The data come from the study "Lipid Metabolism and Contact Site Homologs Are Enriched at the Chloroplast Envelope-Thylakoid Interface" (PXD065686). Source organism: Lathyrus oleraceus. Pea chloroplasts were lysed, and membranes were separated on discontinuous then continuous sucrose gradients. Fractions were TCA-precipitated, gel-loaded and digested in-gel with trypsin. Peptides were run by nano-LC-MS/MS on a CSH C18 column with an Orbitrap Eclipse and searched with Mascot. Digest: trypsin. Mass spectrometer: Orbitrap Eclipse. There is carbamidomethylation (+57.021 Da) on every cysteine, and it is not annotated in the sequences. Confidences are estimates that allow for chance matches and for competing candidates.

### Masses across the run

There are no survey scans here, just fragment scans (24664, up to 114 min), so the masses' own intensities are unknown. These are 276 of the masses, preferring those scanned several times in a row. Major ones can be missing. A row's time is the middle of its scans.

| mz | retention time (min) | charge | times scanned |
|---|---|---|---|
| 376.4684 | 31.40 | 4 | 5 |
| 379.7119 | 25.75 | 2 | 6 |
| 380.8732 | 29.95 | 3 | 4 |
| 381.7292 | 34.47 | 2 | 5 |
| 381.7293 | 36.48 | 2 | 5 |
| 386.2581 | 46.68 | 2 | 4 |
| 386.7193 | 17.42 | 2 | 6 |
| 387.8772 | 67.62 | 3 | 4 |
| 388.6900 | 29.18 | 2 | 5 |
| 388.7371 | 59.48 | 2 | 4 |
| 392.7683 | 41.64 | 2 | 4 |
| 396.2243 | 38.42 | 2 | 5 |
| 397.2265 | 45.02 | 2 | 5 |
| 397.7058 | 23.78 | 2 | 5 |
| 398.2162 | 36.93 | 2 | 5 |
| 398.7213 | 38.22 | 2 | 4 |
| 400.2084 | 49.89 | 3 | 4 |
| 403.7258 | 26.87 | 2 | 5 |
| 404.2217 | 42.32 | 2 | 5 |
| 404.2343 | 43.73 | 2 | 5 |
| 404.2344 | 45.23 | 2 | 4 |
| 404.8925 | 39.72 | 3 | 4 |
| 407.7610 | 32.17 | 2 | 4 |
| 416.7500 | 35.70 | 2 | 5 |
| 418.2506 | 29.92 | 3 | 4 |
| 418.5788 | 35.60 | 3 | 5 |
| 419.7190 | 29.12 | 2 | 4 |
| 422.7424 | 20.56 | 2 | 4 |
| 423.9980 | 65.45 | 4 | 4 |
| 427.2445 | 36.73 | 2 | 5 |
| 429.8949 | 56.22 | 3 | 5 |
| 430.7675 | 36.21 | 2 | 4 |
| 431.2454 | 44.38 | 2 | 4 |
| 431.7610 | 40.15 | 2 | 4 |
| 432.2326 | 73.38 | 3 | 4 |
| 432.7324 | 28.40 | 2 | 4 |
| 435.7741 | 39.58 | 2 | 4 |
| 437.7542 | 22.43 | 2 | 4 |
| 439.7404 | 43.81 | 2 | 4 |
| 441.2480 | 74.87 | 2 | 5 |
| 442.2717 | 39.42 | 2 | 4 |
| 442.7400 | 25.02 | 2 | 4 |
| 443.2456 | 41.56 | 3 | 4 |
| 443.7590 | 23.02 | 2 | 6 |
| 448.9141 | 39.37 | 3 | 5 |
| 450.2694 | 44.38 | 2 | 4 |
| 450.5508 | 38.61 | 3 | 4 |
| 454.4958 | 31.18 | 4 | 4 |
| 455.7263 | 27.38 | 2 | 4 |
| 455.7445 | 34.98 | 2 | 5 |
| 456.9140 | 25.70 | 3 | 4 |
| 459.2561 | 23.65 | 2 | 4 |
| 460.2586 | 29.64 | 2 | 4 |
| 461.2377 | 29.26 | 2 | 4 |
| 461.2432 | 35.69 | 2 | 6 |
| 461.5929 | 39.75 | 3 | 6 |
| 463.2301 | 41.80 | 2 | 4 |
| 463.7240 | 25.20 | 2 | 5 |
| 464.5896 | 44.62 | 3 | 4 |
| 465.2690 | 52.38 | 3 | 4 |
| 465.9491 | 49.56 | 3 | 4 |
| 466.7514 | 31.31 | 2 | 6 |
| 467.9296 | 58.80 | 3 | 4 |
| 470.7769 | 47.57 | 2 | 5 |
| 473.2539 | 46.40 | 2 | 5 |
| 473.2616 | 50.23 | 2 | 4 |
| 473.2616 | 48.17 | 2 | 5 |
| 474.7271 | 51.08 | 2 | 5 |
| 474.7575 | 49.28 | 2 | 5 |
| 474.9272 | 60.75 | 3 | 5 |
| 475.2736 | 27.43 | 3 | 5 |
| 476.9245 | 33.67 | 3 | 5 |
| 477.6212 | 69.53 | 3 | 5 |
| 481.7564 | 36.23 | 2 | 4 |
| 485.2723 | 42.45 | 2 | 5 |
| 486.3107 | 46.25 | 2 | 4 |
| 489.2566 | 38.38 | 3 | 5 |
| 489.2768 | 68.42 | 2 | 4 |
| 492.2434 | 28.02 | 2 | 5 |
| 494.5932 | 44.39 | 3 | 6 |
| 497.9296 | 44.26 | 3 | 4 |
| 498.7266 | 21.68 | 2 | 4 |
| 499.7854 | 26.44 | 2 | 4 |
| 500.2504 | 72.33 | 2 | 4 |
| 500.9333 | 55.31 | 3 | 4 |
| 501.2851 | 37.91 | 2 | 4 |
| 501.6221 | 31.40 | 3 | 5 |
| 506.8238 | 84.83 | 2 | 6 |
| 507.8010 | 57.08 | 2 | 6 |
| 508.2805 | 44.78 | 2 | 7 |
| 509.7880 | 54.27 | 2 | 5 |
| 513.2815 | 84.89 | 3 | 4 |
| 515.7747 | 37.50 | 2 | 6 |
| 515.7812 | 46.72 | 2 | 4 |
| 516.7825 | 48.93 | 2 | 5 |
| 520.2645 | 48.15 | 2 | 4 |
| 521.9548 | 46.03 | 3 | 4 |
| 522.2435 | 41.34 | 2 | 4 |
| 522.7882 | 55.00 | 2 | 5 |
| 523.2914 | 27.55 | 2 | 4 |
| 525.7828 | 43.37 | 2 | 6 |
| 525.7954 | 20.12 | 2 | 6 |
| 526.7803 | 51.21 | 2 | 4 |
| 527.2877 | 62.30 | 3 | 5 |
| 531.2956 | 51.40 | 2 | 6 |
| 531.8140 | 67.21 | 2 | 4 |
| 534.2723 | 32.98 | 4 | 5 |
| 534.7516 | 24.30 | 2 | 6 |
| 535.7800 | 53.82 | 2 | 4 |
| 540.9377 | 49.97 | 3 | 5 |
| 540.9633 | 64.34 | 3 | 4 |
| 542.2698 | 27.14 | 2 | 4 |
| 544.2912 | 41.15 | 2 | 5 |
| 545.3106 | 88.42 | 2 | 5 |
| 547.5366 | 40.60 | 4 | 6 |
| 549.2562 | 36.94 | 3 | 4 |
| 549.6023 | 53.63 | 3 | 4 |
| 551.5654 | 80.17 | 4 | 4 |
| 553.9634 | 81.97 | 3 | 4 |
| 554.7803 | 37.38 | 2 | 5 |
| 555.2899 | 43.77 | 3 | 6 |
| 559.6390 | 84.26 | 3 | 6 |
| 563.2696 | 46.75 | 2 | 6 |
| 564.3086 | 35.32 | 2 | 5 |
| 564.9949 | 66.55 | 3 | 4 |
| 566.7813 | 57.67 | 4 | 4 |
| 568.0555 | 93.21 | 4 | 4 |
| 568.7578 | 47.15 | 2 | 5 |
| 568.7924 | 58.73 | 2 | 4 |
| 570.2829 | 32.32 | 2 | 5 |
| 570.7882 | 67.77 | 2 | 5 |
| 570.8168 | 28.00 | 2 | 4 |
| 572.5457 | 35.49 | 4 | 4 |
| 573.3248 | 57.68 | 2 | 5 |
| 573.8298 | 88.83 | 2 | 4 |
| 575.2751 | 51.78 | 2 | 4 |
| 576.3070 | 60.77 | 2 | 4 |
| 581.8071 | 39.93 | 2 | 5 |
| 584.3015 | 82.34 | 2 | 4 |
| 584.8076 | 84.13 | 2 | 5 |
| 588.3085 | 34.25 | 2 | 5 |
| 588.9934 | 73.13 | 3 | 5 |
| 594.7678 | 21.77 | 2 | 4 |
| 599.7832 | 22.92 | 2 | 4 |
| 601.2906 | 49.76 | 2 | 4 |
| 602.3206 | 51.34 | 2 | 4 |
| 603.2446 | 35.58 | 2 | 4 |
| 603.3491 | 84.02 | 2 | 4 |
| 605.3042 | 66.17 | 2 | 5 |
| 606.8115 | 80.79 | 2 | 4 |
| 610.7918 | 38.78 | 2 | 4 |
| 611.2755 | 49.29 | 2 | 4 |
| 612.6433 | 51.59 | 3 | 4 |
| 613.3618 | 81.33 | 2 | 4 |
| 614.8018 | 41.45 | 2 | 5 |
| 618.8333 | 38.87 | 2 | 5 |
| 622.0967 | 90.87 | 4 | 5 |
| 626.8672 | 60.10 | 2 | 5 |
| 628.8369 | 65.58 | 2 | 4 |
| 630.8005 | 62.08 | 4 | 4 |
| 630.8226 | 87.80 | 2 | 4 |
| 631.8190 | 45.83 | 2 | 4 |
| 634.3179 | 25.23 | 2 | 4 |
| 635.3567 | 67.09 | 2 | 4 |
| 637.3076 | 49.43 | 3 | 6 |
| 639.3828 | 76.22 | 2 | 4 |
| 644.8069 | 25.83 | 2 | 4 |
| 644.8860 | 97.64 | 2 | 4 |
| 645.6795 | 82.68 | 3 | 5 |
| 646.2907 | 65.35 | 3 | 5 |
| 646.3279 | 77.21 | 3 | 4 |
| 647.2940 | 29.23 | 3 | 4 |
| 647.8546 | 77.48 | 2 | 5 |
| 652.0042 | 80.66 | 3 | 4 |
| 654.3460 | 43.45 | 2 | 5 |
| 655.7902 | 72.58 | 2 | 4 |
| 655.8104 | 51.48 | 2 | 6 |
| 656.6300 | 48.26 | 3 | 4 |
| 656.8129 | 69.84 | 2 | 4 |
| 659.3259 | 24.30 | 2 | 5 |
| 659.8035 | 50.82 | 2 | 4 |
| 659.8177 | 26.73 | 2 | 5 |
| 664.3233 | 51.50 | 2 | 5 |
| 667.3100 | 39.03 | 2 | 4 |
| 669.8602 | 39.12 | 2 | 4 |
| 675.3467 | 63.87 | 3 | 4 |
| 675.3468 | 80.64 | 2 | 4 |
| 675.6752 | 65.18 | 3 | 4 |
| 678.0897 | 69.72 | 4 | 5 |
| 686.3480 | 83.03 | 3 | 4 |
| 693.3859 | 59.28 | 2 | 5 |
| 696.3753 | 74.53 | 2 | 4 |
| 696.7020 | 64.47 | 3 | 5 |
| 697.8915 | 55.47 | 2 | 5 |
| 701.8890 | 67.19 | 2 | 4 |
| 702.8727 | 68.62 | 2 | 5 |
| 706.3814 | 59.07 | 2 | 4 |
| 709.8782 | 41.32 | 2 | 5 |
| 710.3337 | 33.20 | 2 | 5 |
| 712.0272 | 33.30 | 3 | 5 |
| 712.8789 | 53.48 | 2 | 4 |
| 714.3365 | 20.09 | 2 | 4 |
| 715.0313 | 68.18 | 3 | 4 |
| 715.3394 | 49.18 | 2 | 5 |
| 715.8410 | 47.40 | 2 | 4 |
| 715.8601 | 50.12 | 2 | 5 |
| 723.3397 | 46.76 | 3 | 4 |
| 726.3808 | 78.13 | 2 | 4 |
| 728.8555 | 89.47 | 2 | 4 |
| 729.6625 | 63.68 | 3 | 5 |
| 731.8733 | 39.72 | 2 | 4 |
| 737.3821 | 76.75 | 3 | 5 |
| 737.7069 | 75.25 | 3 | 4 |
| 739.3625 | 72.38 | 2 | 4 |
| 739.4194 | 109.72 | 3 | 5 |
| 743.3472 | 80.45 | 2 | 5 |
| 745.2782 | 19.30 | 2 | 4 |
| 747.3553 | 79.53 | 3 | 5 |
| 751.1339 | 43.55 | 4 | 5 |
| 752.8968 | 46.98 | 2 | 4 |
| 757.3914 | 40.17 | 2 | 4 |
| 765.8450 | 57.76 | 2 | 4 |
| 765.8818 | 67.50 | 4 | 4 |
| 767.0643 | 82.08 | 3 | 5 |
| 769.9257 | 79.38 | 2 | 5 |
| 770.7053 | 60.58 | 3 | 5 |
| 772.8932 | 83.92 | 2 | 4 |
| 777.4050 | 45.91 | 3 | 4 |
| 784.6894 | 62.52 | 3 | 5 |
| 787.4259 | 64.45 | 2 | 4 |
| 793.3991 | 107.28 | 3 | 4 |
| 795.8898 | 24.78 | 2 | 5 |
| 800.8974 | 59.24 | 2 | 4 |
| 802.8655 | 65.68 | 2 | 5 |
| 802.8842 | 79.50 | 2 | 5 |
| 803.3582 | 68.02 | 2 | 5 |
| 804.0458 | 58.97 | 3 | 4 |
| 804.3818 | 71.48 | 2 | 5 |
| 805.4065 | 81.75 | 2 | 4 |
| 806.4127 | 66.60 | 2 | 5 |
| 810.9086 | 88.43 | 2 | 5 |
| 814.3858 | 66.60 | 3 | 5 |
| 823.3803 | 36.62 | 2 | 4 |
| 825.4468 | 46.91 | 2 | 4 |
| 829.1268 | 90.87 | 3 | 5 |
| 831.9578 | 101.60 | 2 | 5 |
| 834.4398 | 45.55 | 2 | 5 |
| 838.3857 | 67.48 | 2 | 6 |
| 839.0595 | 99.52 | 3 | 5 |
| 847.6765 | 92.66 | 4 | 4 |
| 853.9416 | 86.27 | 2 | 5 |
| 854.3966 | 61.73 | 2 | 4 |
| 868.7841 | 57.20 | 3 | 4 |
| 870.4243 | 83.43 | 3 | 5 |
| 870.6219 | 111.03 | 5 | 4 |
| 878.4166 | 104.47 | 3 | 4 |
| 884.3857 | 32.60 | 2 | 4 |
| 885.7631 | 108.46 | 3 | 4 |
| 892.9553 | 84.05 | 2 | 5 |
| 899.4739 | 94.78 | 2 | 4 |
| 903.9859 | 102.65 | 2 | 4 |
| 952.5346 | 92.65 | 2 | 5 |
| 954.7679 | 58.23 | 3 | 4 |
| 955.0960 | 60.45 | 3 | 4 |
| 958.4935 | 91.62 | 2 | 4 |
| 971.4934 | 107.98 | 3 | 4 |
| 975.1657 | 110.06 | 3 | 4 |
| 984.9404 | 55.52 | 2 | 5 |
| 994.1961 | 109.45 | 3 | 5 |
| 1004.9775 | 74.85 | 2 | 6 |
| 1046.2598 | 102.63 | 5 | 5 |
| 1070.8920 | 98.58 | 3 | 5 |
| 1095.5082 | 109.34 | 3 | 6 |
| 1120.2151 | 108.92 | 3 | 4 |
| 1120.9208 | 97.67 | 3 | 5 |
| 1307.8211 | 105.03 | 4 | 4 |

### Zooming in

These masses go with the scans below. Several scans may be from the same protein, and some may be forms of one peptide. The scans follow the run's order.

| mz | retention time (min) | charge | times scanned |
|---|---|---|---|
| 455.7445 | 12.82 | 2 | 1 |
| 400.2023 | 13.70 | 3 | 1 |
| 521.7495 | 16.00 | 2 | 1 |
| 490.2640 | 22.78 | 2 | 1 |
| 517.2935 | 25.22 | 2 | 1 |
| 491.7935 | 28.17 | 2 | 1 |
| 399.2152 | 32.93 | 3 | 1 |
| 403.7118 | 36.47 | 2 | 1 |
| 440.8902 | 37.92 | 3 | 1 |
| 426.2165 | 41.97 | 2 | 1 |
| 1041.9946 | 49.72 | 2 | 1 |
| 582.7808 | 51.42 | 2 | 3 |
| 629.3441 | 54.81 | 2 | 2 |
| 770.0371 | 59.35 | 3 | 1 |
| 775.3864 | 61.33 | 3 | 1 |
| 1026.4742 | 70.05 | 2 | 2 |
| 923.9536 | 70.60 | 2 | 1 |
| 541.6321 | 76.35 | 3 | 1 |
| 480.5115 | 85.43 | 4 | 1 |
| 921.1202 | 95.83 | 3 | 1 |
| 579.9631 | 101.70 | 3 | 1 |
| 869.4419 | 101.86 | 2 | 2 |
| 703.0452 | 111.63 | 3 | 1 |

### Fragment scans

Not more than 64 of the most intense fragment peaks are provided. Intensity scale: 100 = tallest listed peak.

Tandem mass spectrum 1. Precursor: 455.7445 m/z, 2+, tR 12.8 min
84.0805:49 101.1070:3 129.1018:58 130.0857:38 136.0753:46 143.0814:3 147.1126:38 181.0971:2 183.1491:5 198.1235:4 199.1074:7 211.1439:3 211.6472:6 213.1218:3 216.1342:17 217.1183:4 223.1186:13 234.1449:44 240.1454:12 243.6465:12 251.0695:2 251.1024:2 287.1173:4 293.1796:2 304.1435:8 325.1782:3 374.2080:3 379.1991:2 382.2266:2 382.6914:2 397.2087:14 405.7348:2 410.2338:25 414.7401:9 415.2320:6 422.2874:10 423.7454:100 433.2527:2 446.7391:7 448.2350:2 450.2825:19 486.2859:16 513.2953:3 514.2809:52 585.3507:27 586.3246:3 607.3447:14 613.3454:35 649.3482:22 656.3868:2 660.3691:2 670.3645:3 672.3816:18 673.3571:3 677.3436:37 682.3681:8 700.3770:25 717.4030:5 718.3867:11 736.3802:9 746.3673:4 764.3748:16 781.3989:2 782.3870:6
Ranking:
1. M(+15.99)RPIYSK - very high, 99%
Fragment assignments: {"84.0805": "immonium K-17", "101.1070": "immonium K", "129.1018": "y1-18", "130.0857": "y1-17", "136.0753": "immonium Y", "147.1126": "y1", "216.1342": "y2-18", "217.1183": "y2-17", "234.1449": "y2", "240.1454": "b2-64", "287.1173": "b2-17", "304.1435": "b2", "374.2080": "internal-PIY", "379.1991": "y3-18", "382.2266": "y6(2+)", "382.6914": "b6(2+)", "397.2087": "y3", "423.7454": "precursor-64(2+)", "446.7391": "precursor-18(2+)", "450.2825": "b4-64", "486.2859": "a4", "514.2809": "b4", "607.3447": "y5", "613.3454": "b5-64", "649.3482": "a5", "677.3436": "b5", "700.3770": "b6-64", "736.3802": "a6", "746.3673": "b6-18", "764.3748": "b6"}

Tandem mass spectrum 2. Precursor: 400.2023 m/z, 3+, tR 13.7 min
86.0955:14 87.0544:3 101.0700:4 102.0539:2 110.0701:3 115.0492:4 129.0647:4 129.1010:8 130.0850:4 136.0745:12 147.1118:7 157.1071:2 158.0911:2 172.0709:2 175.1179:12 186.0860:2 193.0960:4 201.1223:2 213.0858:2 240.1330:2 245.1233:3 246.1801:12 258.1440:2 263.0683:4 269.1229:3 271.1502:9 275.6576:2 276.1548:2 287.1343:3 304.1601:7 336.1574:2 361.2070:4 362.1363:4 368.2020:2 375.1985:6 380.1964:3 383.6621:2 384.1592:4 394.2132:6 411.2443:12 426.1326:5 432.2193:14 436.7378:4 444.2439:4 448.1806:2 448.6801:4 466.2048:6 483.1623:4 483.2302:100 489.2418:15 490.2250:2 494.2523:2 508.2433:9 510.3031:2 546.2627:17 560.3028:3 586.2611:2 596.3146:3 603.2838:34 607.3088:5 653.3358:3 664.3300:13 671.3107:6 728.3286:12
Ranking:
1. RGGPDIGGGGAER - very high, 99%
Fragment assignments: {"86.0955": "immonium L/I", "87.0544": "internal-GG-28", "102.0539": "immonium E", "115.0492": "internal-GG", "157.1071": "y1-18", "158.0911": "y1-17", "172.0709": "internal-GGG", "175.1179": "y1", "186.0860": "internal-GGA", "213.0858": "internal-PD", "245.1233": "y5(2+)", "271.1502": "b3", "287.1343": "y2-17", "304.1601": "y2", "368.2020": "b4", "375.1985": "y3", "432.2193": "y4", "466.2048": "b5-17", "483.2302": "b5", "489.2418": "y5", "546.2627": "y6", "586.2611": "y7-17", "596.3146": "b6", "603.2838": "y7", "653.3358": "b7"}
Probable second peptide in the scan: AGYM(+15.99)DVK, charge 2, m/z 400.19; its peaks: b2 129.0647, y1 147.1118, y2 246.1801, y3 361.2070, y4 508.2433, y5 671.3107, y6 728.3286

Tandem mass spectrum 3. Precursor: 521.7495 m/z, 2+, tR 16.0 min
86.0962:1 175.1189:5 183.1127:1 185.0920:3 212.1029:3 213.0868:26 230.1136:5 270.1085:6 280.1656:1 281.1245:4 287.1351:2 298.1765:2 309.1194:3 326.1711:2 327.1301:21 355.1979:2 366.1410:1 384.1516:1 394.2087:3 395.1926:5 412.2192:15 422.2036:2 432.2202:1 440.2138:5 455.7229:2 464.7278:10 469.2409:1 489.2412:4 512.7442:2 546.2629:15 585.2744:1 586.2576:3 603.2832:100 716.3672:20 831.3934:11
Compared with scan 2, the neutral mass is about 156.10 Da lighter. Shared peaks include scan 2's y1, y4, y5, y6 and y7. Shifted by that mass: that scan's b4 to 212.1029 (b3 here), b5 to 327.1301 (b4 here), b6 to 440.2138 (b5 here).
Ranking:
1. GGPDIGGGGAER - very high, 99%
Fragment assignments: {"86.0962": "immonium L/I", "175.1189": "y1", "185.0920": "internal-PD-28", "212.1029": "b3", "213.0868": "internal-PD", "270.1085": "internal-GPD", "287.1351": "y2-17", "309.1194": "b4-18", "326.1711": "internal-PDI", "327.1301": "b4", "412.2192": "a5", "422.2036": "b5-18", "432.2202": "y4", "440.2138": "b5", "455.7229": "y10-18(2+)", "464.7278": "y10(2+)", "489.2412": "y5", "512.7442": "precursor-18(2+)", "546.2629": "y6", "585.2744": "y7-18", "586.2576": "y7-17", "603.2832": "y7", "716.3672": "y8", "831.3934": "y9"}

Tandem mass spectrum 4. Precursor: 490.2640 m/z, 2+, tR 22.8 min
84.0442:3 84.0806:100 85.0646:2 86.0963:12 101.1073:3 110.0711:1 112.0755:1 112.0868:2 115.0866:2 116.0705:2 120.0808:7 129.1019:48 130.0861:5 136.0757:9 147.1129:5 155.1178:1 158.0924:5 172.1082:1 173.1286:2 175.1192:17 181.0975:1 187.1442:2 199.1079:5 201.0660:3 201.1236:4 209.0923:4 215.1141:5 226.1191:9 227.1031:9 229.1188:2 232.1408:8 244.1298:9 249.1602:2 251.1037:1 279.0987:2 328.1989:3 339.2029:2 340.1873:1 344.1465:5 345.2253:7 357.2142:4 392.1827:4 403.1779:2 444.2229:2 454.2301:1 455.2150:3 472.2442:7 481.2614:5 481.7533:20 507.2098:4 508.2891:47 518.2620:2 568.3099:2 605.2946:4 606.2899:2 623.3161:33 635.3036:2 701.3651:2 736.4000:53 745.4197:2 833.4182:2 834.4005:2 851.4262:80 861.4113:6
Ranking:
1. KDLDYIGR - very high, 99%
Fragment assignments: {"84.0806": "immonium K-17", "86.0963": "immonium L/I", "101.1073": "a1", "112.0868": "immonium R-17", "136.0757": "immonium Y", "158.0924": "y1-17", "175.1192": "y1", "201.1236": "internal-DL-28", "215.1141": "y2-17", "226.1191": "b2-18", "227.1031": "b2-17", "229.1188": "internal-DL", "232.1408": "y2", "244.1298": "b2", "251.1037": "internal-DY-28", "279.0987": "internal-DY", "328.1989": "y3-17", "339.2029": "b3-18", "340.1873": "b3-17", "344.1465": "internal-DLD", "345.2253": "y3", "357.2142": "b3", "392.1827": "internal-LDY", "454.2301": "b4-18", "455.2150": "b4-17", "472.2442": "b4", "481.2614": "precursor-18(2+)", "481.7533": "precursor-17(2+)", "507.2098": "internal-DLDY", "508.2891": "y4", "606.2899": "y5-17", "623.3161": "y5", "635.3036": "b5", "736.4000": "y6", "833.4182": "y7-18", "834.4005": "y7-17", "851.4262": "y7"}

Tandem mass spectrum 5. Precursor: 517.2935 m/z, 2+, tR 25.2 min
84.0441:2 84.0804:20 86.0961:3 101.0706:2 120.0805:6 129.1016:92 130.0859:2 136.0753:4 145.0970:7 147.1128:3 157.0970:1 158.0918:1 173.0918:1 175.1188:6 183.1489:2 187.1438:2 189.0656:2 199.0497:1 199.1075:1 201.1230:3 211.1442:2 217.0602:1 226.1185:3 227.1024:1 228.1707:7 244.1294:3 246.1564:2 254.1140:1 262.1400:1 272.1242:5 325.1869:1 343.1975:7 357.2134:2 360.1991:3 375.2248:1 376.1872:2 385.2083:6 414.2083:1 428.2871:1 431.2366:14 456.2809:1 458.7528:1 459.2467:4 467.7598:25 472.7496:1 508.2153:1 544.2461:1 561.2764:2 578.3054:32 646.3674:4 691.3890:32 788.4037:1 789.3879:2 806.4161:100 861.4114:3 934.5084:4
Ranking:
1. VKDLFANAR - very high, 99%
Fragment assignments: {"84.0804": "immonium K-17", "86.0961": "immonium L/I", "120.0805": "immonium F", "158.0918": "y1-17", "175.1188": "y1", "211.1442": "b2-17", "228.1707": "b2", "244.1294": "internal-KD", "246.1564": "y2", "325.1869": "b3-18", "343.1975": "b3", "357.2134": "internal-KDL", "360.1991": "y3", "376.1872": "internal-DLF", "414.2083": "y4-17", "428.2871": "a4", "431.2366": "y4", "456.2809": "b4", "458.7528": "y8-18(2+)", "459.2467": "y8-17(2+)", "467.7598": "y8(2+)", "561.2764": "y5-17", "578.3054": "y5", "691.3890": "y6", "788.4037": "y7-18", "789.3879": "y7-17", "806.4161": "y7", "934.5084": "y8"}

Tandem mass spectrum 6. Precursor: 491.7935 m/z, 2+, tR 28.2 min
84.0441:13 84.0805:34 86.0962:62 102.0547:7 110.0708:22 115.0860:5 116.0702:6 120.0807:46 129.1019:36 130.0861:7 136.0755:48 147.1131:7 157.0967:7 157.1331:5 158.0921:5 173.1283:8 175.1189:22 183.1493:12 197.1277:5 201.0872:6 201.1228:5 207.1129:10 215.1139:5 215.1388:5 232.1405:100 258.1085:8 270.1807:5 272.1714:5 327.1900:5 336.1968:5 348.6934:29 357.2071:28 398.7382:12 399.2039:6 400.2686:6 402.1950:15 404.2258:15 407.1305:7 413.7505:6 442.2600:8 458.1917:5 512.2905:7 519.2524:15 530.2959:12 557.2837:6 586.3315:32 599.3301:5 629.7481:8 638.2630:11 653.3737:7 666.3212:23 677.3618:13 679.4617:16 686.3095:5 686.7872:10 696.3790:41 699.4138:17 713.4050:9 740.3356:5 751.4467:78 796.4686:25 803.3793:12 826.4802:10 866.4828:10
Ranking:
1. VGLPLRDGR - very high, 98%
Fragment assignments: {"86.0962": "immonium L/I", "129.1019": "a2", "157.0967": "b2", "158.0921": "y1-17", "175.1189": "y1", "215.1139": "y2-17", "232.1405": "y2", "270.1807": "b3", "348.6934": "y6-17(2+)", "357.2071": "y6(2+)", "413.7505": "y7(2+)", "442.2600": "y8(2+)", "599.3301": "y5-17", "696.3790": "y6-17", "713.4050": "y6", "751.4467": "b7", "826.4802": "y7", "866.4828": "y8-17"}
Probable second peptide in the scan: KNSTVFPLGEKPR, charge 3, m/z 491.61; its peaks: y2 272.1714, y3 400.2686, b5 530.2959, y5 586.3315, b6 677.3618, y6 699.4138, y7 796.4686

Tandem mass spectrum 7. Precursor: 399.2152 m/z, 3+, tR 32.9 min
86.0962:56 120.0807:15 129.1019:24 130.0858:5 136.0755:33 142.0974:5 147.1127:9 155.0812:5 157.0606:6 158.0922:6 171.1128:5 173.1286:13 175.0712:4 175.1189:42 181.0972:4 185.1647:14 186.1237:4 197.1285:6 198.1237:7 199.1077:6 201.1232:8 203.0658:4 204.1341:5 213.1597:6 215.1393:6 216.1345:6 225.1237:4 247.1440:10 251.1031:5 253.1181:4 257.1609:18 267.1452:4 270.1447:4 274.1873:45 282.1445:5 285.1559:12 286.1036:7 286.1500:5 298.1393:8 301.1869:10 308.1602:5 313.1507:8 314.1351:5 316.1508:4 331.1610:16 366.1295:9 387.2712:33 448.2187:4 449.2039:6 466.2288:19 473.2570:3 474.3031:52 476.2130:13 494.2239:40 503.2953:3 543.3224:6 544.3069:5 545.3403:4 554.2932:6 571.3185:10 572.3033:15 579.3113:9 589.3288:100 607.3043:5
Ranking:
1. KSDYIN(+0.98)SIVR - very high, 99%
Fragment assignments: {"86.0962": "immonium L/I", "136.0755": "immonium Y", "158.0922": "y1-17", "173.1286": "internal-SI-28", "175.0712": "internal-SD-28", "175.1189": "y1", "185.1647": "internal-IV-28", "198.1237": "b2-18", "199.1077": "b2-17", "201.1232": "internal-SI", "203.0658": "internal-SD", "213.1597": "internal-IV", "216.1345": "b2", "257.1609": "y2-17", "274.1873": "y2", "298.1393": "internal-IN(+0.98)S-18", "313.1507": "b3-18", "314.1351": "b3-17", "316.1508": "internal-IN(+0.98)S", "331.1610": "b3", "366.1295": "internal-SDY", "387.2712": "y3", "466.2288": "a4", "474.3031": "y4", "476.2130": "b4-18", "494.2239": "b4", "571.3185": "y5-18", "572.3033": "y5-17", "579.3113": "a5", "589.3288": "y5", "607.3043": "b5"}

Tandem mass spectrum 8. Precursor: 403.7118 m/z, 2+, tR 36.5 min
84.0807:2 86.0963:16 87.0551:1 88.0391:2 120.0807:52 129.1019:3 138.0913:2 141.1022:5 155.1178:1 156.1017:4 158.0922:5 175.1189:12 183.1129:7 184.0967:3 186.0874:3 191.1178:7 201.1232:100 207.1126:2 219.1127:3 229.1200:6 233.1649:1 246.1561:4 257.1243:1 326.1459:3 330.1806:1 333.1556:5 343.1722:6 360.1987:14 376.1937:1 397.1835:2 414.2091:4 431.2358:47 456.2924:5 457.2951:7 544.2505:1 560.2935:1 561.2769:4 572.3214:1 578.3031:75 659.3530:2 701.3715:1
Relative to scan 5, this peptide measures about 227.16 Da lighter. The peaks in common include that scan's y1, y2, y3, y4 and y5. Shifted by that mass: scan 5's b4 to 229.1200 (b2 here).
Ranking:
1. DLFANAR - very high, 99%
Fragment assignments: {"86.0963": "immonium L/I", "87.0551": "immonium N", "88.0391": "a1", "120.0807": "immonium F", "158.0922": "y1-17", "175.1189": "y1", "186.0874": "internal-AN", "191.1178": "internal-FA-28", "201.1232": "a2", "219.1127": "internal-FA", "229.1200": "b2", "246.1561": "y2", "257.1243": "internal-ANA", "333.1556": "internal-FAN", "343.1722": "y3-17", "360.1987": "y3", "414.2091": "y4-17", "431.2358": "y4", "578.3031": "y5"}

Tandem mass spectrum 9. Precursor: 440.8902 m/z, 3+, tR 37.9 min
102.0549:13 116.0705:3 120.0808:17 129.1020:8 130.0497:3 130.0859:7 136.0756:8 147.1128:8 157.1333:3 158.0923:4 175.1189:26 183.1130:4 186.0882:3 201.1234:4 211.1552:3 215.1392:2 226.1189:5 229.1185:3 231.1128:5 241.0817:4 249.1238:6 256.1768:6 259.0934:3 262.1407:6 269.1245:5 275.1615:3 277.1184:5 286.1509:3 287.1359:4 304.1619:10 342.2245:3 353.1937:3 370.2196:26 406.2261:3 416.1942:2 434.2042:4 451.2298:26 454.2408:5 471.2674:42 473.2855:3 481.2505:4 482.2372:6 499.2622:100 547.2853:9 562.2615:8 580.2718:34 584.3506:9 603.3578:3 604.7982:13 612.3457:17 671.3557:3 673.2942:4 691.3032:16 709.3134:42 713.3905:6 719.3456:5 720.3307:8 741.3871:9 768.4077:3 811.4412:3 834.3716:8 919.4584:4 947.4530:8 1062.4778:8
Ranking:
1. RVNELEEFER - very high, 99%
Fragment assignments: {"102.0549": "immonium E", "120.0808": "b2-17(2+)", "158.0923": "y1-17", "175.1189": "y1", "226.1189": "y3(2+)", "241.0817": "internal-EE-18", "249.1238": "internal-EF-28", "256.1768": "b2", "259.0934": "internal-EE", "277.1184": "internal-EF", "286.1509": "y2-18", "287.1359": "y2-17", "304.1619": "y2", "342.2245": "a3", "353.1937": "b3-17", "370.2196": "b3", "434.2042": "y3-17", "451.2298": "y3", "471.2674": "a4", "481.2505": "b4-18", "482.2372": "b4-17", "499.2622": "b4", "562.2615": "y4-18", "580.2718": "y4", "584.3506": "a5", "612.3457": "b5", "691.3032": "y5-18", "709.3134": "y5", "713.3905": "a6", "741.3871": "b6"}

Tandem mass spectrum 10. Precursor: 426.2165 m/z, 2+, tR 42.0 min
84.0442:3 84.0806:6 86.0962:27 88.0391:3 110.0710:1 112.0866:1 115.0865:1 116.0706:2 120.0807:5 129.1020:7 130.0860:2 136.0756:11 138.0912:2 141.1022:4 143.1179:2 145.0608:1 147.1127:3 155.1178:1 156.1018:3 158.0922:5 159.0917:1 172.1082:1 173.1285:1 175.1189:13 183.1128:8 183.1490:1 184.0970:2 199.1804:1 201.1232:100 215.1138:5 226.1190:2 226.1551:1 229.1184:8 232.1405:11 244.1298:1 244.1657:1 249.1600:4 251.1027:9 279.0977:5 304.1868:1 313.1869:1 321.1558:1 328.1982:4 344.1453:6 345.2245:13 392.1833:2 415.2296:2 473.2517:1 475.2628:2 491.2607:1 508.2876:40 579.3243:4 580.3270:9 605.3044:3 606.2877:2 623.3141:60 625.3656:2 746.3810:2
Relative to scan 4, the neutral mass is about 128.10 Da lighter. Shared peaks include that scan's y1, y2, y3, y4 and y5. Shifted by that mass: that scan's b3 to 229.1184 (b2 here), b4 to 344.1453 (b3 here).
Ranking:
1. DLDYIGR - very high, 99%
Fragment assignments: {"86.0962": "immonium L/I", "88.0391": "a1", "112.0866": "immonium R-17", "136.0756": "immonium Y", "158.0922": "y1-17", "175.1189": "y1", "201.1232": "a2", "215.1138": "y2-17", "229.1184": "b2", "232.1405": "y2", "251.1027": "internal-DY-28", "279.0977": "internal-DY", "328.1982": "y3-17", "344.1453": "b3", "345.2245": "y3", "392.1833": "internal-LDY", "491.2607": "y4-17", "508.2876": "y4", "605.3044": "y5-18", "606.2877": "y5-17", "623.3141": "y5"}

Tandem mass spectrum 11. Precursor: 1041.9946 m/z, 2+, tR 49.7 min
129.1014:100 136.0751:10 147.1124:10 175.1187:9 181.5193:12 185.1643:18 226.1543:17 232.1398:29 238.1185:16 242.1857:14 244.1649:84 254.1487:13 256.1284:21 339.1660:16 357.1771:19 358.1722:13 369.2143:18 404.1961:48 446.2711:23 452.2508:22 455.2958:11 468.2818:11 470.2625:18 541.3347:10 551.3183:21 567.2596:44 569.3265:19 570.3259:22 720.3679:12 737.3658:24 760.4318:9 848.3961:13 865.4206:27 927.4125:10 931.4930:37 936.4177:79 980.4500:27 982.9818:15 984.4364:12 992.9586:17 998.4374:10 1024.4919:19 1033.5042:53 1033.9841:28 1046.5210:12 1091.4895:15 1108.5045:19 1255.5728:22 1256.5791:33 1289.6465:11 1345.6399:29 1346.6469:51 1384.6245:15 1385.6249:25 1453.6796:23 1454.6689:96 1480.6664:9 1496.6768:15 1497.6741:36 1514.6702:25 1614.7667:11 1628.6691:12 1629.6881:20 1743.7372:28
Ranking:
1. VLKNDEEFQDQGIYCPK - very high, 99%
Fragment assignments: {"129.1014": "y1-18", "136.0751": "immonium Y", "147.1124": "y1", "185.1643": "a2", "226.1543": "y2-18", "244.1649": "y2", "358.1722": "internal-KND", "404.1961": "y3", "455.2958": "b4", "567.2596": "y4", "570.3259": "b5", "737.3658": "y6", "848.3961": "y7-17", "865.4206": "y7", "927.4125": "y15-17(2+)", "980.4500": "y8", "1091.4895": "y9-17", "1108.5045": "y9", "1255.5728": "y10", "1256.5791": "y10 iso1", "1384.6245": "y11", "1385.6249": "b12-18", "1628.6691": "y13"}

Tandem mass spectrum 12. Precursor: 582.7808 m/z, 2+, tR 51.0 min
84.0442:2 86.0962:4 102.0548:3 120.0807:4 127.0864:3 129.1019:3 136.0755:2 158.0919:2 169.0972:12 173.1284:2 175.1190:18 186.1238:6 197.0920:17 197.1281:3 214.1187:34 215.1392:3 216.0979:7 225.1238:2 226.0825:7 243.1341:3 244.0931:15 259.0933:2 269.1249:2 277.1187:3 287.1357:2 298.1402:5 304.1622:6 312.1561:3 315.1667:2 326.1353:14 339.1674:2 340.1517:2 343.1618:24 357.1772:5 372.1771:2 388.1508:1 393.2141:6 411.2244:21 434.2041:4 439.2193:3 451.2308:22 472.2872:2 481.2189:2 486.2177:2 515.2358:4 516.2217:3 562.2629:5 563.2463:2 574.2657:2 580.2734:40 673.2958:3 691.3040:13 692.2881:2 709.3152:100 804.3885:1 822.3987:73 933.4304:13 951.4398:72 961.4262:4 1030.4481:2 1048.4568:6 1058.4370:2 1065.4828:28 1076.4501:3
Relative to scan 9, the neutral mass is about 156.10 Da lighter. Shared peaks include scan 9's y1, y2, y3, y4 and y5. Moved by the same mass: scan 9's b3 to 214.1187 (b2 here), b4 to 343.1618 (b3 here).
Ranking:
1. VNELEEFER - very high, 99%
Fragment assignments: {"84.0442": "immonium E-18", "86.0962": "immonium L/I", "102.0548": "immonium E", "120.0807": "immonium F", "158.0919": "y1-17", "175.1190": "y1", "186.1238": "a2", "197.0920": "b2-17", "214.1187": "b2", "215.1392": "internal-EL-28", "216.0979": "internal-NE-28", "225.1238": "internal-EL-18", "226.0825": "internal-NE-18", "243.1341": "internal-EL", "244.0931": "internal-NE", "259.0933": "internal-EE", "277.1187": "internal-EF", "287.1357": "y2-17", "304.1622": "y2", "315.1667": "a3", "326.1353": "b3-17", "339.1674": "internal-NEL-18", "343.1618": "b3", "357.1772": "internal-NEL", "372.1771": "internal-ELE", "434.2041": "y3-17", "439.2193": "b4-17", "451.2308": "y3", "486.2177": "internal-NELE", "562.2629": "y4-18", "563.2463": "y4-17", "574.2657": "precursor-17(2+)", "580.2734": "y4", "691.3040": "y5-18", "692.2881": "y5-17", "709.3152": "y5", "804.3885": "y6-18", "822.3987": "y6", "933.4304": "y7-18", "951.4398": "y7", "1048.4568": "y8-17", "1065.4828": "y8"}

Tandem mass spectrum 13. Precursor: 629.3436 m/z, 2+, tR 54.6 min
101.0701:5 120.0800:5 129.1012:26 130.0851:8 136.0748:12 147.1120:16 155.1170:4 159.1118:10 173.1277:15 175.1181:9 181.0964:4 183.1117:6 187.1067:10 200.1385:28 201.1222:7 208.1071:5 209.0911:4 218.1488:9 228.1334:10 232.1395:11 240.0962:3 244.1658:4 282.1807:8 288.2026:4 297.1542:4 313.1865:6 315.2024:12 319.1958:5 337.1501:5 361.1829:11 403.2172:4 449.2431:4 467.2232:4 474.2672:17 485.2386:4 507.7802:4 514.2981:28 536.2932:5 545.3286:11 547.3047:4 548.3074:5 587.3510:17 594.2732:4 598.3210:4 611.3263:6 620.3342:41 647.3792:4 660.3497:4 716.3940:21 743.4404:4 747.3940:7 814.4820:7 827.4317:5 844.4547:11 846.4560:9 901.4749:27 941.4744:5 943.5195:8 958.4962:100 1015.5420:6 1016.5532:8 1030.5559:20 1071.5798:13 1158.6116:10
Ranking:
1. VSIGGQEIIEGR - very high, 99%
Fragment assignments: {"101.0701": "immonium Q", "159.1118": "a2", "173.1277": "internal-SI-28", "175.1181": "y1", "183.1117": "internal-SI-18", "187.1067": "b2", "201.1222": "internal-SI", "228.1334": "internal-IGG", "232.1395": "y2", "282.1807": "b3-18", "361.1829": "y3", "474.2672": "y4", "536.2932": "y10(2+)", "587.3510": "y5", "620.3342": "precursor-18(2+)", "716.3940": "y6", "827.4317": "y7-17", "844.4547": "y7", "901.4749": "y8", "941.4744": "y9-17", "958.4962": "y9", "1071.5798": "y10", "1158.6116": "y11"}

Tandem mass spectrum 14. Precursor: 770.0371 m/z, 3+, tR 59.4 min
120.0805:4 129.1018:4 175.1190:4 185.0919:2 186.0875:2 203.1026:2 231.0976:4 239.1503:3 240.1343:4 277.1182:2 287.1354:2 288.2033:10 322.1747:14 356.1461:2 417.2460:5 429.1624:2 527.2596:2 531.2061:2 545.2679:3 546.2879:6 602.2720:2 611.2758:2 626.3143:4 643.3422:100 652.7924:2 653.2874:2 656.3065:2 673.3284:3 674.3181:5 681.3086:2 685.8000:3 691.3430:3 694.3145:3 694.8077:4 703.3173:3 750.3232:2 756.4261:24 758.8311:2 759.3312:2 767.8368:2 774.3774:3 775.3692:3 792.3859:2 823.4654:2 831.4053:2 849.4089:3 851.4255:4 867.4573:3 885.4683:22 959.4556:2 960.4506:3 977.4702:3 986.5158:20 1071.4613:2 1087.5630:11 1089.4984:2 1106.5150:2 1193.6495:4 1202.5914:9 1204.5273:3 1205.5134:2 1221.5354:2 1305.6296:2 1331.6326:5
Ranking:
1. QKGTFETGQEDTTEIPEELR - very high, 99%
Fragment assignments: {"120.0805": "b2-18(2+)", "175.1190": "y1", "185.0919": "internal-TT-18", "186.0875": "internal-GQ", "203.1026": "internal-TT", "231.0976": "internal-ET", "239.1503": "b2-18", "240.1343": "b2-17", "277.1182": "internal-FE", "287.1354": "internal-TGQ", "288.2033": "y2", "322.1747": "y5(2+)", "356.1461": "internal-PEE", "417.2460": "y3", "545.2679": "b5-17", "546.2879": "y4", "602.2720": "b11-18(2+)", "611.2758": "b11(2+)", "626.3143": "y5-17", "643.3422": "y5", "652.7924": "b12-18(2+)", "653.2874": "b12-17(2+)", "673.3284": "b6-18", "674.3181": "b6-17", "691.3430": "b6", "703.3173": "b13-18(2+)", "756.4261": "y6", "767.8368": "b14-18(2+)", "774.3774": "b7-18", "775.3692": "b7-17", "792.3859": "b7", "831.4053": "b8-18", "849.4089": "b8", "867.4573": "y7-18", "885.4683": "y7", "959.4556": "b9-18", "960.4506": "b9-17", "977.4702": "b9", "986.5158": "y8", "1087.5630": "y9", "1106.5150": "b10", "1202.5914": "y10", "1221.5354": "b11", "1331.6326": "y11"}

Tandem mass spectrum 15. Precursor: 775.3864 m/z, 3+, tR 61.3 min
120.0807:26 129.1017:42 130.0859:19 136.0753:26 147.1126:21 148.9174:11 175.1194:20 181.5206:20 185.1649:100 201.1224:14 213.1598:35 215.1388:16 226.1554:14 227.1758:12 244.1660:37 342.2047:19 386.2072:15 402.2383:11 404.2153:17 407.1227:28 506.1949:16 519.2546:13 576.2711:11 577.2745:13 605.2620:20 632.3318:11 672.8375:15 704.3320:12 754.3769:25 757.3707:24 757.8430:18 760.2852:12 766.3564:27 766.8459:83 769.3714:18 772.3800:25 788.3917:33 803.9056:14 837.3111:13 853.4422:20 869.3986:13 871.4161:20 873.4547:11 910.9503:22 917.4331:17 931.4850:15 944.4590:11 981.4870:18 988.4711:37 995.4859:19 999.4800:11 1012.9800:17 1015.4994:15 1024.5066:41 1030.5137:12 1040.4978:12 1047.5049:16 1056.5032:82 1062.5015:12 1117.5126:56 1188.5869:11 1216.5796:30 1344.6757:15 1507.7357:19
Ranking:
1. VLSGM(+15.99)DVVYKVEAEGNQSGTPK - very high, 99%
Fragment assignments: {"129.1017": "y1-18", "130.0859": "y1-17", "136.0753": "immonium Y", "147.1126": "y1", "185.1649": "a2", "201.1224": "internal-LS", "213.1598": "b2", "226.1554": "y2-18", "244.1660": "y2", "402.2383": "y4", "407.1227": "internal-SGM(+15.99)D", "672.8375": "y13(2+)", "754.3769": "y14(2+)", "788.3917": "y8", "803.9056": "y15(2+)", "853.4422": "y16(2+)", "910.9503": "y17(2+)", "917.4331": "y9", "988.4711": "y10", "1012.9800": "y19(2+)", "1024.5066": "y20-64(2+)", "1047.5049": "y20-18(2+)", "1056.5032": "y20(2+)", "1117.5126": "y11", "1216.5796": "y12", "1344.6757": "y13", "1507.7357": "y14"}

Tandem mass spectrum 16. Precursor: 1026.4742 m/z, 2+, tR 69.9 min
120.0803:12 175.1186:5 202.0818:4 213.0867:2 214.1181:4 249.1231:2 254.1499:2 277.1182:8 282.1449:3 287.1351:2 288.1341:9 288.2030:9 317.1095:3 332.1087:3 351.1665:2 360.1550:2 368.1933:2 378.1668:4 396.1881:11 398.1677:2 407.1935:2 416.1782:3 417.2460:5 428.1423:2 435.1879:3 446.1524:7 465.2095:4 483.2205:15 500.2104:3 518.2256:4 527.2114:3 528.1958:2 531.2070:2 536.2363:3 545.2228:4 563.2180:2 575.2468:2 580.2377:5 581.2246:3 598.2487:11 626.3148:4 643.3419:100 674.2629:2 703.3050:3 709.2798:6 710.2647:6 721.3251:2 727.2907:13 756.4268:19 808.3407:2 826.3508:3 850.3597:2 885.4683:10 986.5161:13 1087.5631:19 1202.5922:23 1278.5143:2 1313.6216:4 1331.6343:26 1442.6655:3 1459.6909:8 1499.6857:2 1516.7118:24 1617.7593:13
Against scan 14, the neutral mass is about 256.16 Da lighter. Recurring here: that scan's y3, y5, y6, y7, y8, y9, y10 and y11. Shifted by that mass: that scan's b6 to 435.1879 (b4 here), b7 to 536.2363 (b5 here), b10 to 850.3597 (b8 here).
Ranking:
1. GTFETGQEDTTEIPEELR - very high, 99%
Fragment assignments: {"120.0803": "immonium F", "175.1186": "y1", "249.1231": "internal-TF", "277.1182": "internal-FE", "287.1351": "internal-TGQ", "288.1341": "b3-18", "288.2030": "y2", "360.1550": "internal-TFE-18", "378.1668": "internal-TFE", "407.1935": "a4", "416.1782": "internal-ETGQ", "417.2460": "y3", "435.1879": "b4", "518.2256": "b5-18", "536.2363": "b5", "575.2468": "b6-18", "626.3148": "y5-17", "643.3419": "y5", "703.3050": "b7-18", "756.4268": "y6", "850.3597": "b8", "885.4683": "y7", "986.5161": "y8", "1087.5631": "y9", "1202.5922": "y10", "1278.5143": "b12-18", "1313.6216": "y11-18", "1331.6343": "y11", "1442.6655": "y12-17", "1459.6909": "y12", "1499.6857": "y13-17", "1516.7118": "y13", "1617.7593": "y14"}

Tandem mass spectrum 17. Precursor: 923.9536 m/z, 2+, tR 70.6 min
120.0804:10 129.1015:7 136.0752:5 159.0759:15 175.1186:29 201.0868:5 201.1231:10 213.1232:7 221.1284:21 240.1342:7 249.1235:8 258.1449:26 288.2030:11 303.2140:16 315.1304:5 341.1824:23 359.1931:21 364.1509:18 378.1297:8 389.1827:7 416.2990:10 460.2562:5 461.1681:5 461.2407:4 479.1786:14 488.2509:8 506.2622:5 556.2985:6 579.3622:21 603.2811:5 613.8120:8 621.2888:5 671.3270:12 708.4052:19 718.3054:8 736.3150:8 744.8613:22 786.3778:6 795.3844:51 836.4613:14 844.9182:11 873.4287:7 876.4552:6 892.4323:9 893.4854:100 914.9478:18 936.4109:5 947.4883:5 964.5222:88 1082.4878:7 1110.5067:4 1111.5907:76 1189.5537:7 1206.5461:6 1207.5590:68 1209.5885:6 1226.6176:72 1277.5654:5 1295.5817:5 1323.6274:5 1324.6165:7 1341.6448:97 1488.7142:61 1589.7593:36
Ranking:
1. TGVTFDDFAGQEYIKR - very high, 99%
Fragment assignments: {"120.0804": "immonium F", "136.0752": "immonium Y", "159.0759": "b2", "175.1186": "y1", "201.1231": "internal-VT", "221.1284": "internal-TF-28", "240.1342": "b3-18", "249.1235": "internal-TF", "258.1449": "b3", "303.2140": "y2", "315.1304": "internal-GQE", "341.1824": "b4-18", "359.1931": "b4", "364.1509": "internal-TFD", "378.1297": "internal-FDD", "416.2990": "y3", "479.1786": "internal-TFDD", "488.2509": "b5-18", "506.2622": "b5", "556.2985": "y9(2+)", "579.3622": "y4", "603.2811": "b6-18", "613.8120": "y10(2+)", "621.2888": "b6", "671.3270": "y11(2+)", "708.4052": "y5", "718.3054": "b7-18", "736.3150": "b7", "744.8613": "y12(2+)", "786.3778": "y13-18(2+)", "795.3844": "y13(2+)", "836.4613": "y6", "844.9182": "y14(2+)", "873.4287": "y15(2+)", "876.4552": "y7-17", "893.4854": "y7", "914.9478": "precursor-18(2+)", "936.4109": "b9-18", "947.4883": "y8-17", "964.5222": "y8", "1111.5907": "y9", "1209.5885": "y10-17", "1226.6176": "y10", "1323.6274": "y11-18", "1324.6165": "y11-17", "1341.6448": "y11", "1488.7142": "y12", "1589.7593": "y13"}

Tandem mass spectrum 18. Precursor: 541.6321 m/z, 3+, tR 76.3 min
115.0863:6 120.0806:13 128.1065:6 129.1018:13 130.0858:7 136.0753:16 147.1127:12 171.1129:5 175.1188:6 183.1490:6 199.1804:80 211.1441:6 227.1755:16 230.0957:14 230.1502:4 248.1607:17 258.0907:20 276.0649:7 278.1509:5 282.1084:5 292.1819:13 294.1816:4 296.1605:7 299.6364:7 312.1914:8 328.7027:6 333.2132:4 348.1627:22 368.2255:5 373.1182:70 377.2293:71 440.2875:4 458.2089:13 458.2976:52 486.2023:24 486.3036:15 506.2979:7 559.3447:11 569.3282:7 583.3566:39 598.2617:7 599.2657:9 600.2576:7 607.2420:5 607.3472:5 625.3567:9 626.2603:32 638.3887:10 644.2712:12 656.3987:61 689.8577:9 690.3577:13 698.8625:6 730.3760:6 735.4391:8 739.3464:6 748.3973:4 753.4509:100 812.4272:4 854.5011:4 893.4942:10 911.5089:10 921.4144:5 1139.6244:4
Ranking:
1. LIPCDLGTPPTPLTK - very high, 99%
Fragment assignments: {"129.1018": "y1-18", "130.0858": "y1-17", "147.1127": "y1", "171.1129": "internal-LG", "183.1490": "internal-IP-28", "199.1804": "a2", "211.1441": "internal-IP", "227.1755": "b2", "230.0957": "internal-PC-28", "230.1502": "y2-18", "248.1607": "y2", "258.0907": "internal-PC", "276.0649": "internal-CD", "278.1509": "internal-TPP-18", "294.1816": "internal-TPL-18", "296.1605": "internal-TPP", "312.1914": "internal-TPL", "328.7027": "y6(2+)", "368.2255": "y7-18(2+)", "373.1182": "internal-PCD", "377.2293": "y7(2+)", "440.2875": "y4-18", "458.2976": "y4", "486.2023": "internal-IPCD", "506.2979": "internal-PPTPL", "559.3447": "y5", "607.3472": "internal-PPTPLT", "638.3887": "y6-18", "644.2712": "internal-PCDLGT", "656.3987": "y6", "689.8577": "y13-18(2+)", "690.3577": "y13-18(2+) iso1", "698.8625": "y13(2+)", "735.4391": "y7-18", "753.4509": "y7", "854.5011": "y8", "1139.6244": "y11"}

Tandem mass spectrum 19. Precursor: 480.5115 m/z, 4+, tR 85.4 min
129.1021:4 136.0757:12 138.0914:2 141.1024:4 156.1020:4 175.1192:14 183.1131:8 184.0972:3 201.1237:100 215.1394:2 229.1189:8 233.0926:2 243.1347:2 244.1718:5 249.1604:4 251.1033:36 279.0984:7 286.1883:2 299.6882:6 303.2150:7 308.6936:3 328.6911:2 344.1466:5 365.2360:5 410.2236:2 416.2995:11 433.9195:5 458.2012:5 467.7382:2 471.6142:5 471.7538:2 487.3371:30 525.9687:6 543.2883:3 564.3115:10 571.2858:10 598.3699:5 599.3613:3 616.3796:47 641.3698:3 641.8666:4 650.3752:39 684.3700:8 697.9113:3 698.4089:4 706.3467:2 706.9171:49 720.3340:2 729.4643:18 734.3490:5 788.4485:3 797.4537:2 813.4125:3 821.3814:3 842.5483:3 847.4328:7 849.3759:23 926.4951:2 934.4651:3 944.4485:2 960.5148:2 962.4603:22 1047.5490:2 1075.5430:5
Relative to scan 10, this peptide measures about 1067.60 Da heavier. The peaks in common include that scan's b2, b3 and y1.
Ranking:
1. DLDYIGRDELLEALKR - very high, 99%
Fragment assignments: {"136.0757": "immonium Y", "175.1192": "y1", "201.1237": "a2", "215.1394": "internal-EL-28", "229.1189": "b2", "243.1347": "internal-EL", "244.1718": "y4(2+)", "251.1033": "internal-DY-28", "279.0984": "internal-DY", "286.1883": "y2-17", "299.6882": "y5-18(2+)", "303.2150": "y2", "308.6936": "y5(2+)", "344.1466": "b3", "365.2360": "y6(2+)", "416.2995": "y3", "433.9195": "y11(3+)", "458.2012": "internal-GRDE", "471.6142": "y12(3+)", "487.3371": "y4", "525.9687": "y13(3+)", "564.3115": "y14(3+)", "598.3699": "y5-18", "616.3796": "y5", "641.3698": "y11-18(2+)", "641.8666": "y11-17(2+)", "650.3752": "y11(2+)", "697.9113": "y12-18(2+)", "698.4089": "y12-17(2+)", "706.9171": "y12(2+)", "729.4643": "y6", "788.4485": "y13(2+)", "842.5483": "y7"}

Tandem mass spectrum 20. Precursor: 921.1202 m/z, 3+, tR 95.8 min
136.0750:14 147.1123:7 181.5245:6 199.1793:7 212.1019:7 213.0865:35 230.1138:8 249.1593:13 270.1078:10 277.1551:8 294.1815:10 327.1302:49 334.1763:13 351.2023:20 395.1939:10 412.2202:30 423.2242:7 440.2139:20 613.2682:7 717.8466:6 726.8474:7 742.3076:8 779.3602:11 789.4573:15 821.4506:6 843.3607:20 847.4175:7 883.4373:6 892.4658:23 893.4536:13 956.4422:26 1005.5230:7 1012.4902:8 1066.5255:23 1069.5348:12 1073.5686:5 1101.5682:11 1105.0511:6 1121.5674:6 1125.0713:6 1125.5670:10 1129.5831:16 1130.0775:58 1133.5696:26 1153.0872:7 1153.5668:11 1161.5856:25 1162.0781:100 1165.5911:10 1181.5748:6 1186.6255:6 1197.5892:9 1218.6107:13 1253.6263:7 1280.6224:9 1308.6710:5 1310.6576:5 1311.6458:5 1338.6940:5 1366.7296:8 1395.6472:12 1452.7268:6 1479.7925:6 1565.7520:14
Compared with scan 3, the neutral mass is about 1718.85 Da heavier. The peaks in common include scan 3's b3, b4 and b5.
Ranking:
1. GGPDIGGGGAEREQGLLQILTEM(+15.99)DGFK - very high, 99%
Fragment assignments: {"147.1123": "y1", "212.1019": "b3", "270.1078": "internal-GPD", "277.1551": "y2-17", "294.1815": "y2", "327.1302": "b4", "334.1763": "y3-17", "351.2023": "y3", "412.2202": "a5", "440.2139": "b5", "613.2682": "y5", "717.8466": "b16-17(2+)", "742.3076": "y6", "779.3602": "y7-64", "843.3607": "y7", "956.4422": "y8", "1005.5230": "y9-64", "1066.5255": "b22-17(2+)", "1069.5348": "y9", "1161.5856": "y22(2+)", "1197.5892": "y10", "1310.6576": "y11"}

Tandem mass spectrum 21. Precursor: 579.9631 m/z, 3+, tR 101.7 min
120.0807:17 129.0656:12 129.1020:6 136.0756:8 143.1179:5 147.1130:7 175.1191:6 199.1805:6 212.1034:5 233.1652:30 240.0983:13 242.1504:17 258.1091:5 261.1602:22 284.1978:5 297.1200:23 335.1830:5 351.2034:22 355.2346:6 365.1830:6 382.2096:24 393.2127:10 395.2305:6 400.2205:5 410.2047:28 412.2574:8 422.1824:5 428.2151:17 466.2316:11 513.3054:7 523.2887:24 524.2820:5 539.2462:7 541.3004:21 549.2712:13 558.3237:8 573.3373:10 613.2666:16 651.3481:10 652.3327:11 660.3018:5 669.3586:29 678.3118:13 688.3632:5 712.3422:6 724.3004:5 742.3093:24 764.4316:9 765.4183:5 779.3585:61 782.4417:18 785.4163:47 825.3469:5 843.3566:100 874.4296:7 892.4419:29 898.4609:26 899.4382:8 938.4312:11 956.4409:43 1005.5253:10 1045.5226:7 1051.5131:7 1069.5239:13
Against scan 20, the neutral mass is about 1023.47 Da lighter. Recurring here: that scan's y1, y3, y5, y6, y7, y8 and y9.
Ranking:
1. EQGLLQILTEM(+15.99)DGFK - very high, 99%
Fragment assignments: {"120.0807": "immonium F", "129.1020": "y1-18", "147.1130": "y1", "240.0983": "b2-18", "242.1504": "internal-LQ", "258.1091": "b2", "284.1978": "internal-GLL", "297.1200": "b3-18", "351.2034": "y3", "355.2346": "internal-LLQ", "400.2205": "a4", "410.2047": "b4-18", "412.2574": "internal-QGLL", "422.1824": "y7(2+)", "428.2151": "b4", "466.2316": "y4", "513.3054": "a5", "523.2887": "b5-18", "541.3004": "b5", "549.2712": "y5-64", "613.2666": "y5", "651.3481": "b6-18", "652.3327": "b6-17", "669.3586": "b6", "678.3118": "y6-64", "724.3004": "y6-18", "742.3093": "y6", "764.4316": "b7-18", "765.4183": "b7-17", "779.3585": "y7-64", "782.4417": "b7", "825.3469": "y7-18", "843.3566": "y7", "892.4419": "y8-64", "938.4312": "y8-18", "956.4409": "y8", "1005.5253": "y9-64", "1051.5131": "y9-18", "1069.5239": "y9"}

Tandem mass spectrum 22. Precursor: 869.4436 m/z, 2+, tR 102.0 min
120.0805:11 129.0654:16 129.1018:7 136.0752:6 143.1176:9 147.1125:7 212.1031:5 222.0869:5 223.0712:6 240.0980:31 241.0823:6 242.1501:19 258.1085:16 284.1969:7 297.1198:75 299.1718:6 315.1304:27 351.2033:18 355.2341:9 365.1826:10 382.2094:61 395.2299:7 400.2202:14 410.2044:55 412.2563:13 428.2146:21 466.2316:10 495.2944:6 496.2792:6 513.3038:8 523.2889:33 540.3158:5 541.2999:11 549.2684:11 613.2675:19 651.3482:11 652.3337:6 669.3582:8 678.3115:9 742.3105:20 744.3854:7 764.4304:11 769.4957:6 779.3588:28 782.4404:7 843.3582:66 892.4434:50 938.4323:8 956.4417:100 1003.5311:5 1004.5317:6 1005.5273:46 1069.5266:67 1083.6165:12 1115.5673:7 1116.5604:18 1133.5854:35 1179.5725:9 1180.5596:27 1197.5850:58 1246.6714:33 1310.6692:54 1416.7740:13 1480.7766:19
Same neutral mass as scan 21, at another charge and at about the same time. Shared peaks include that scan's y1, y3, y4, y5, y6, y7, y8 and y9.
Ranking:
1. EQGLLQILTEM(+15.99)DGFK - very high, 99%
Fragment assignments: {"120.0805": "immonium F", "129.1018": "y1-18", "147.1125": "y1", "240.0980": "b2-18", "241.0823": "b2-17", "242.1501": "internal-LQ", "258.1085": "b2", "284.1969": "internal-GLL", "297.1198": "b3-18", "299.1718": "internal-QGL", "315.1304": "b3", "351.2033": "y3", "355.2341": "internal-LLQ", "400.2202": "a4", "410.2044": "b4-18", "412.2563": "internal-QGLL", "428.2146": "b4", "466.2316": "y4", "513.3038": "a5", "523.2889": "b5-18", "541.2999": "b5", "549.2684": "y5-64", "613.2675": "y5", "651.3482": "b6-18", "652.3337": "b6-17", "669.3582": "b6", "678.3115": "y6-64", "742.3105": "y6", "764.4304": "b7-18", "779.3588": "y7-64", "782.4404": "b7", "843.3582": "y7", "892.4434": "y8-64", "938.4323": "y8-18", "956.4417": "y8", "1005.5273": "y9-64", "1069.5266": "y9", "1133.5854": "y10-64", "1179.5725": "y10-18", "1180.5596": "y10-17", "1197.5850": "y10", "1246.6714": "y11-64", "1310.6692": "y11", "1416.7740": "y13-64", "1480.7766": "y13"}

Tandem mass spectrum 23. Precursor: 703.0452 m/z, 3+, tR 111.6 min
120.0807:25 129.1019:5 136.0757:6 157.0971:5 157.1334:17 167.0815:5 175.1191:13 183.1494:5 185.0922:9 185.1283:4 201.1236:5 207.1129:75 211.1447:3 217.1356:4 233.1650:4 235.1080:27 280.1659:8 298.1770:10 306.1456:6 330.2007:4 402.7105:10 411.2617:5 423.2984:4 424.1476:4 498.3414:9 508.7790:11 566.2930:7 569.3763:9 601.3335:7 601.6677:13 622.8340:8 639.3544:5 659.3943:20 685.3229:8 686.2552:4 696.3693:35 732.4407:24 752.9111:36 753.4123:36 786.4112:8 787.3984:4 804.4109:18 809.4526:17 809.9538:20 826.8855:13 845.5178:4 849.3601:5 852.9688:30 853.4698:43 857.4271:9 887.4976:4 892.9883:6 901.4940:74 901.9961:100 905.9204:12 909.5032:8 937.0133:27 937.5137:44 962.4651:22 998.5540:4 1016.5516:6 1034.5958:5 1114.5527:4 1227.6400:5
Ranking:
1. SFAPSIIFIDEIDAIGSRR - very high, 99%
Fragment assignments: {"120.0807": "immonium F", "157.0971": "internal-PS-28", "157.1334": "internal-AI-28", "167.0815": "internal-PS-18", "175.1191": "y1", "185.0922": "internal-PS", "185.1283": "internal-AI", "201.1236": "internal-SI", "207.1129": "a2", "235.1080": "b2", "280.1659": "internal-PSI-18", "298.1770": "internal-PSI", "306.1456": "b3", "330.2007": "y6(2+)", "411.2617": "internal-PSII", "508.7790": "y9(2+)", "566.2930": "y10(2+)", "601.3335": "y16(3+)", "601.6677": "y16(3+) iso1", "622.8340": "y11(2+)", "659.3943": "y6", "696.3693": "y12(2+)", "752.9111": "y13(2+)", "753.4123": "y13(2+) iso1", "809.4526": "y14(2+)", "809.9538": "y14(2+) iso1", "852.9688": "y15(2+)", "853.4698": "y15(2+) iso1", "892.9883": "y16-17(2+)", "901.4940": "y16(2+)", "901.9961": "y16(2+) iso1", "937.0133": "y17(2+)", "937.5137": "y17(2+) iso1", "1016.5516": "y9", "1114.5527": "y10-17", "1227.6400": "y11-17"}

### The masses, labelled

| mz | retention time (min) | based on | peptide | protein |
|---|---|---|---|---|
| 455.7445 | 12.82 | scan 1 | M(+15.99)RPIYSK | Inactive ATP-dependent zinc metalloprotease FTSHI 4 (A0A9D4WMH4) |
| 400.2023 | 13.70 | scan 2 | RGGPDIGGGGAER | Inactive ATP-dependent zinc metalloprotease FTSHI 4 (A0A9D4WMH4) |
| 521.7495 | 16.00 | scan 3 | GGPDIGGGGAER | Inactive ATP-dependent zinc metalloprotease FTSHI 4 (A0A9D4WMH4) |
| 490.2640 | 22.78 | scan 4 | KDLDYIGR | Inactive ATP-dependent zinc metalloprotease FTSHI 4 (A0A9D4WMH4) |
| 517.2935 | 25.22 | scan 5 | VKDLFANAR | Inactive ATP-dependent zinc metalloprotease FTSHI 4 (A0A9D4WMH4) |
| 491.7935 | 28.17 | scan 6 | VGLPLRDGR | Inactive ATP-dependent zinc metalloprotease FTSHI 4 (A0A9D4WMH4) |
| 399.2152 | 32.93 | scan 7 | KSDYIN(+0.98)SIVR | Inactive ATP-dependent zinc metalloprotease FTSHI 4 (A0A9D4WMH4) |
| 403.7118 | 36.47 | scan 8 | DLFANAR | Inactive ATP-dependent zinc metalloprotease FTSHI 4 (A0A9D4WMH4) |
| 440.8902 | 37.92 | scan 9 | RVNELEEFER | Inactive ATP-dependent zinc metalloprotease FTSHI 4 (A0A9D4WMH4) |
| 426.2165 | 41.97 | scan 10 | DLDYIGR | Inactive ATP-dependent zinc metalloprotease FTSHI 4 (A0A9D4WMH4) |
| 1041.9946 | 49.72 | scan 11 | VLKNDEEFQDQGIYCPK | Inactive ATP-dependent zinc metalloprotease FTSHI 4 (A0A9D4WMH4) |
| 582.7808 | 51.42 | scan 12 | VNELEEFER | Inactive ATP-dependent zinc metalloprotease FTSHI 4 (A0A9D4WMH4) |
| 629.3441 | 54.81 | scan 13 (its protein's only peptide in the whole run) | VSIGGQEIIEGR | SET domain-containing protein (A0A9D4ZTF8) (rests on one peptide) |
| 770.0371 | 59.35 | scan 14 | QKGTFETGQEDTTEIPEELR | Inactive ATP-dependent zinc metalloprotease FTSHI 4 (A0A9D4WMH4) |
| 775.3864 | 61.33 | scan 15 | VLSGM(+15.99)DVVYKVEAEGNQSGTPK | Peptidyl-prolyl cis-trans isomerase (A0A9D4WVJ0) |
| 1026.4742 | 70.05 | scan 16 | GTFETGQEDTTEIPEELR | Inactive ATP-dependent zinc metalloprotease FTSHI 4 (A0A9D4WMH4) |
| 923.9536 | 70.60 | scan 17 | TGVTFDDFAGQEYIKR | Inactive ATP-dependent zinc metalloprotease FTSHI 4 (A0A9D4WMH4) |
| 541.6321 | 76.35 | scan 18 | LIPCDLGTPPTPLTK | Inactive ATP-dependent zinc metalloprotease FTSHI 4 (A0A9D4WMH4) |
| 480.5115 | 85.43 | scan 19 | DLDYIGRDELLEALKR | Inactive ATP-dependent zinc metalloprotease FTSHI 4 (A0A9D4WMH4) |
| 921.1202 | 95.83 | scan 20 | GGPDIGGGGAEREQGLLQILTEM(+15.99)DGFK | Inactive ATP-dependent zinc metalloprotease FTSHI 4 (A0A9D4WMH4) |
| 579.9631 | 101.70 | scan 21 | EQGLLQILTEM(+15.99)DGFK | Inactive ATP-dependent zinc metalloprotease FTSHI 4 (A0A9D4WMH4) |
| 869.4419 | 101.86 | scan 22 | EQGLLQILTEM(+15.99)DGFK | Inactive ATP-dependent zinc metalloprotease FTSHI 4 (A0A9D4WMH4) |
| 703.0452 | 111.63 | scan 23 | SFAPSIIFIDEIDAIGSRR | Inactive ATP-dependent zinc metalloprotease FTSHI 4 (A0A9D4WMH4) |

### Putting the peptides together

- Scans 1, 2, 3, 4, 5, 6, 7, 8, 9, 10, 11, 12, 14, 16, 17, 18, 19, 20, 21, 22 and 23: 20 peptides of Inactive ATP-dependent zinc metalloprotease FTSHI 4 (KIW84_051984, A0A9D4WMH4). These scans cover residues 85-94, 251-272, 298-313, 321-337, 384-438, 472-480, 532-568 and 619-628 of its 842 residues.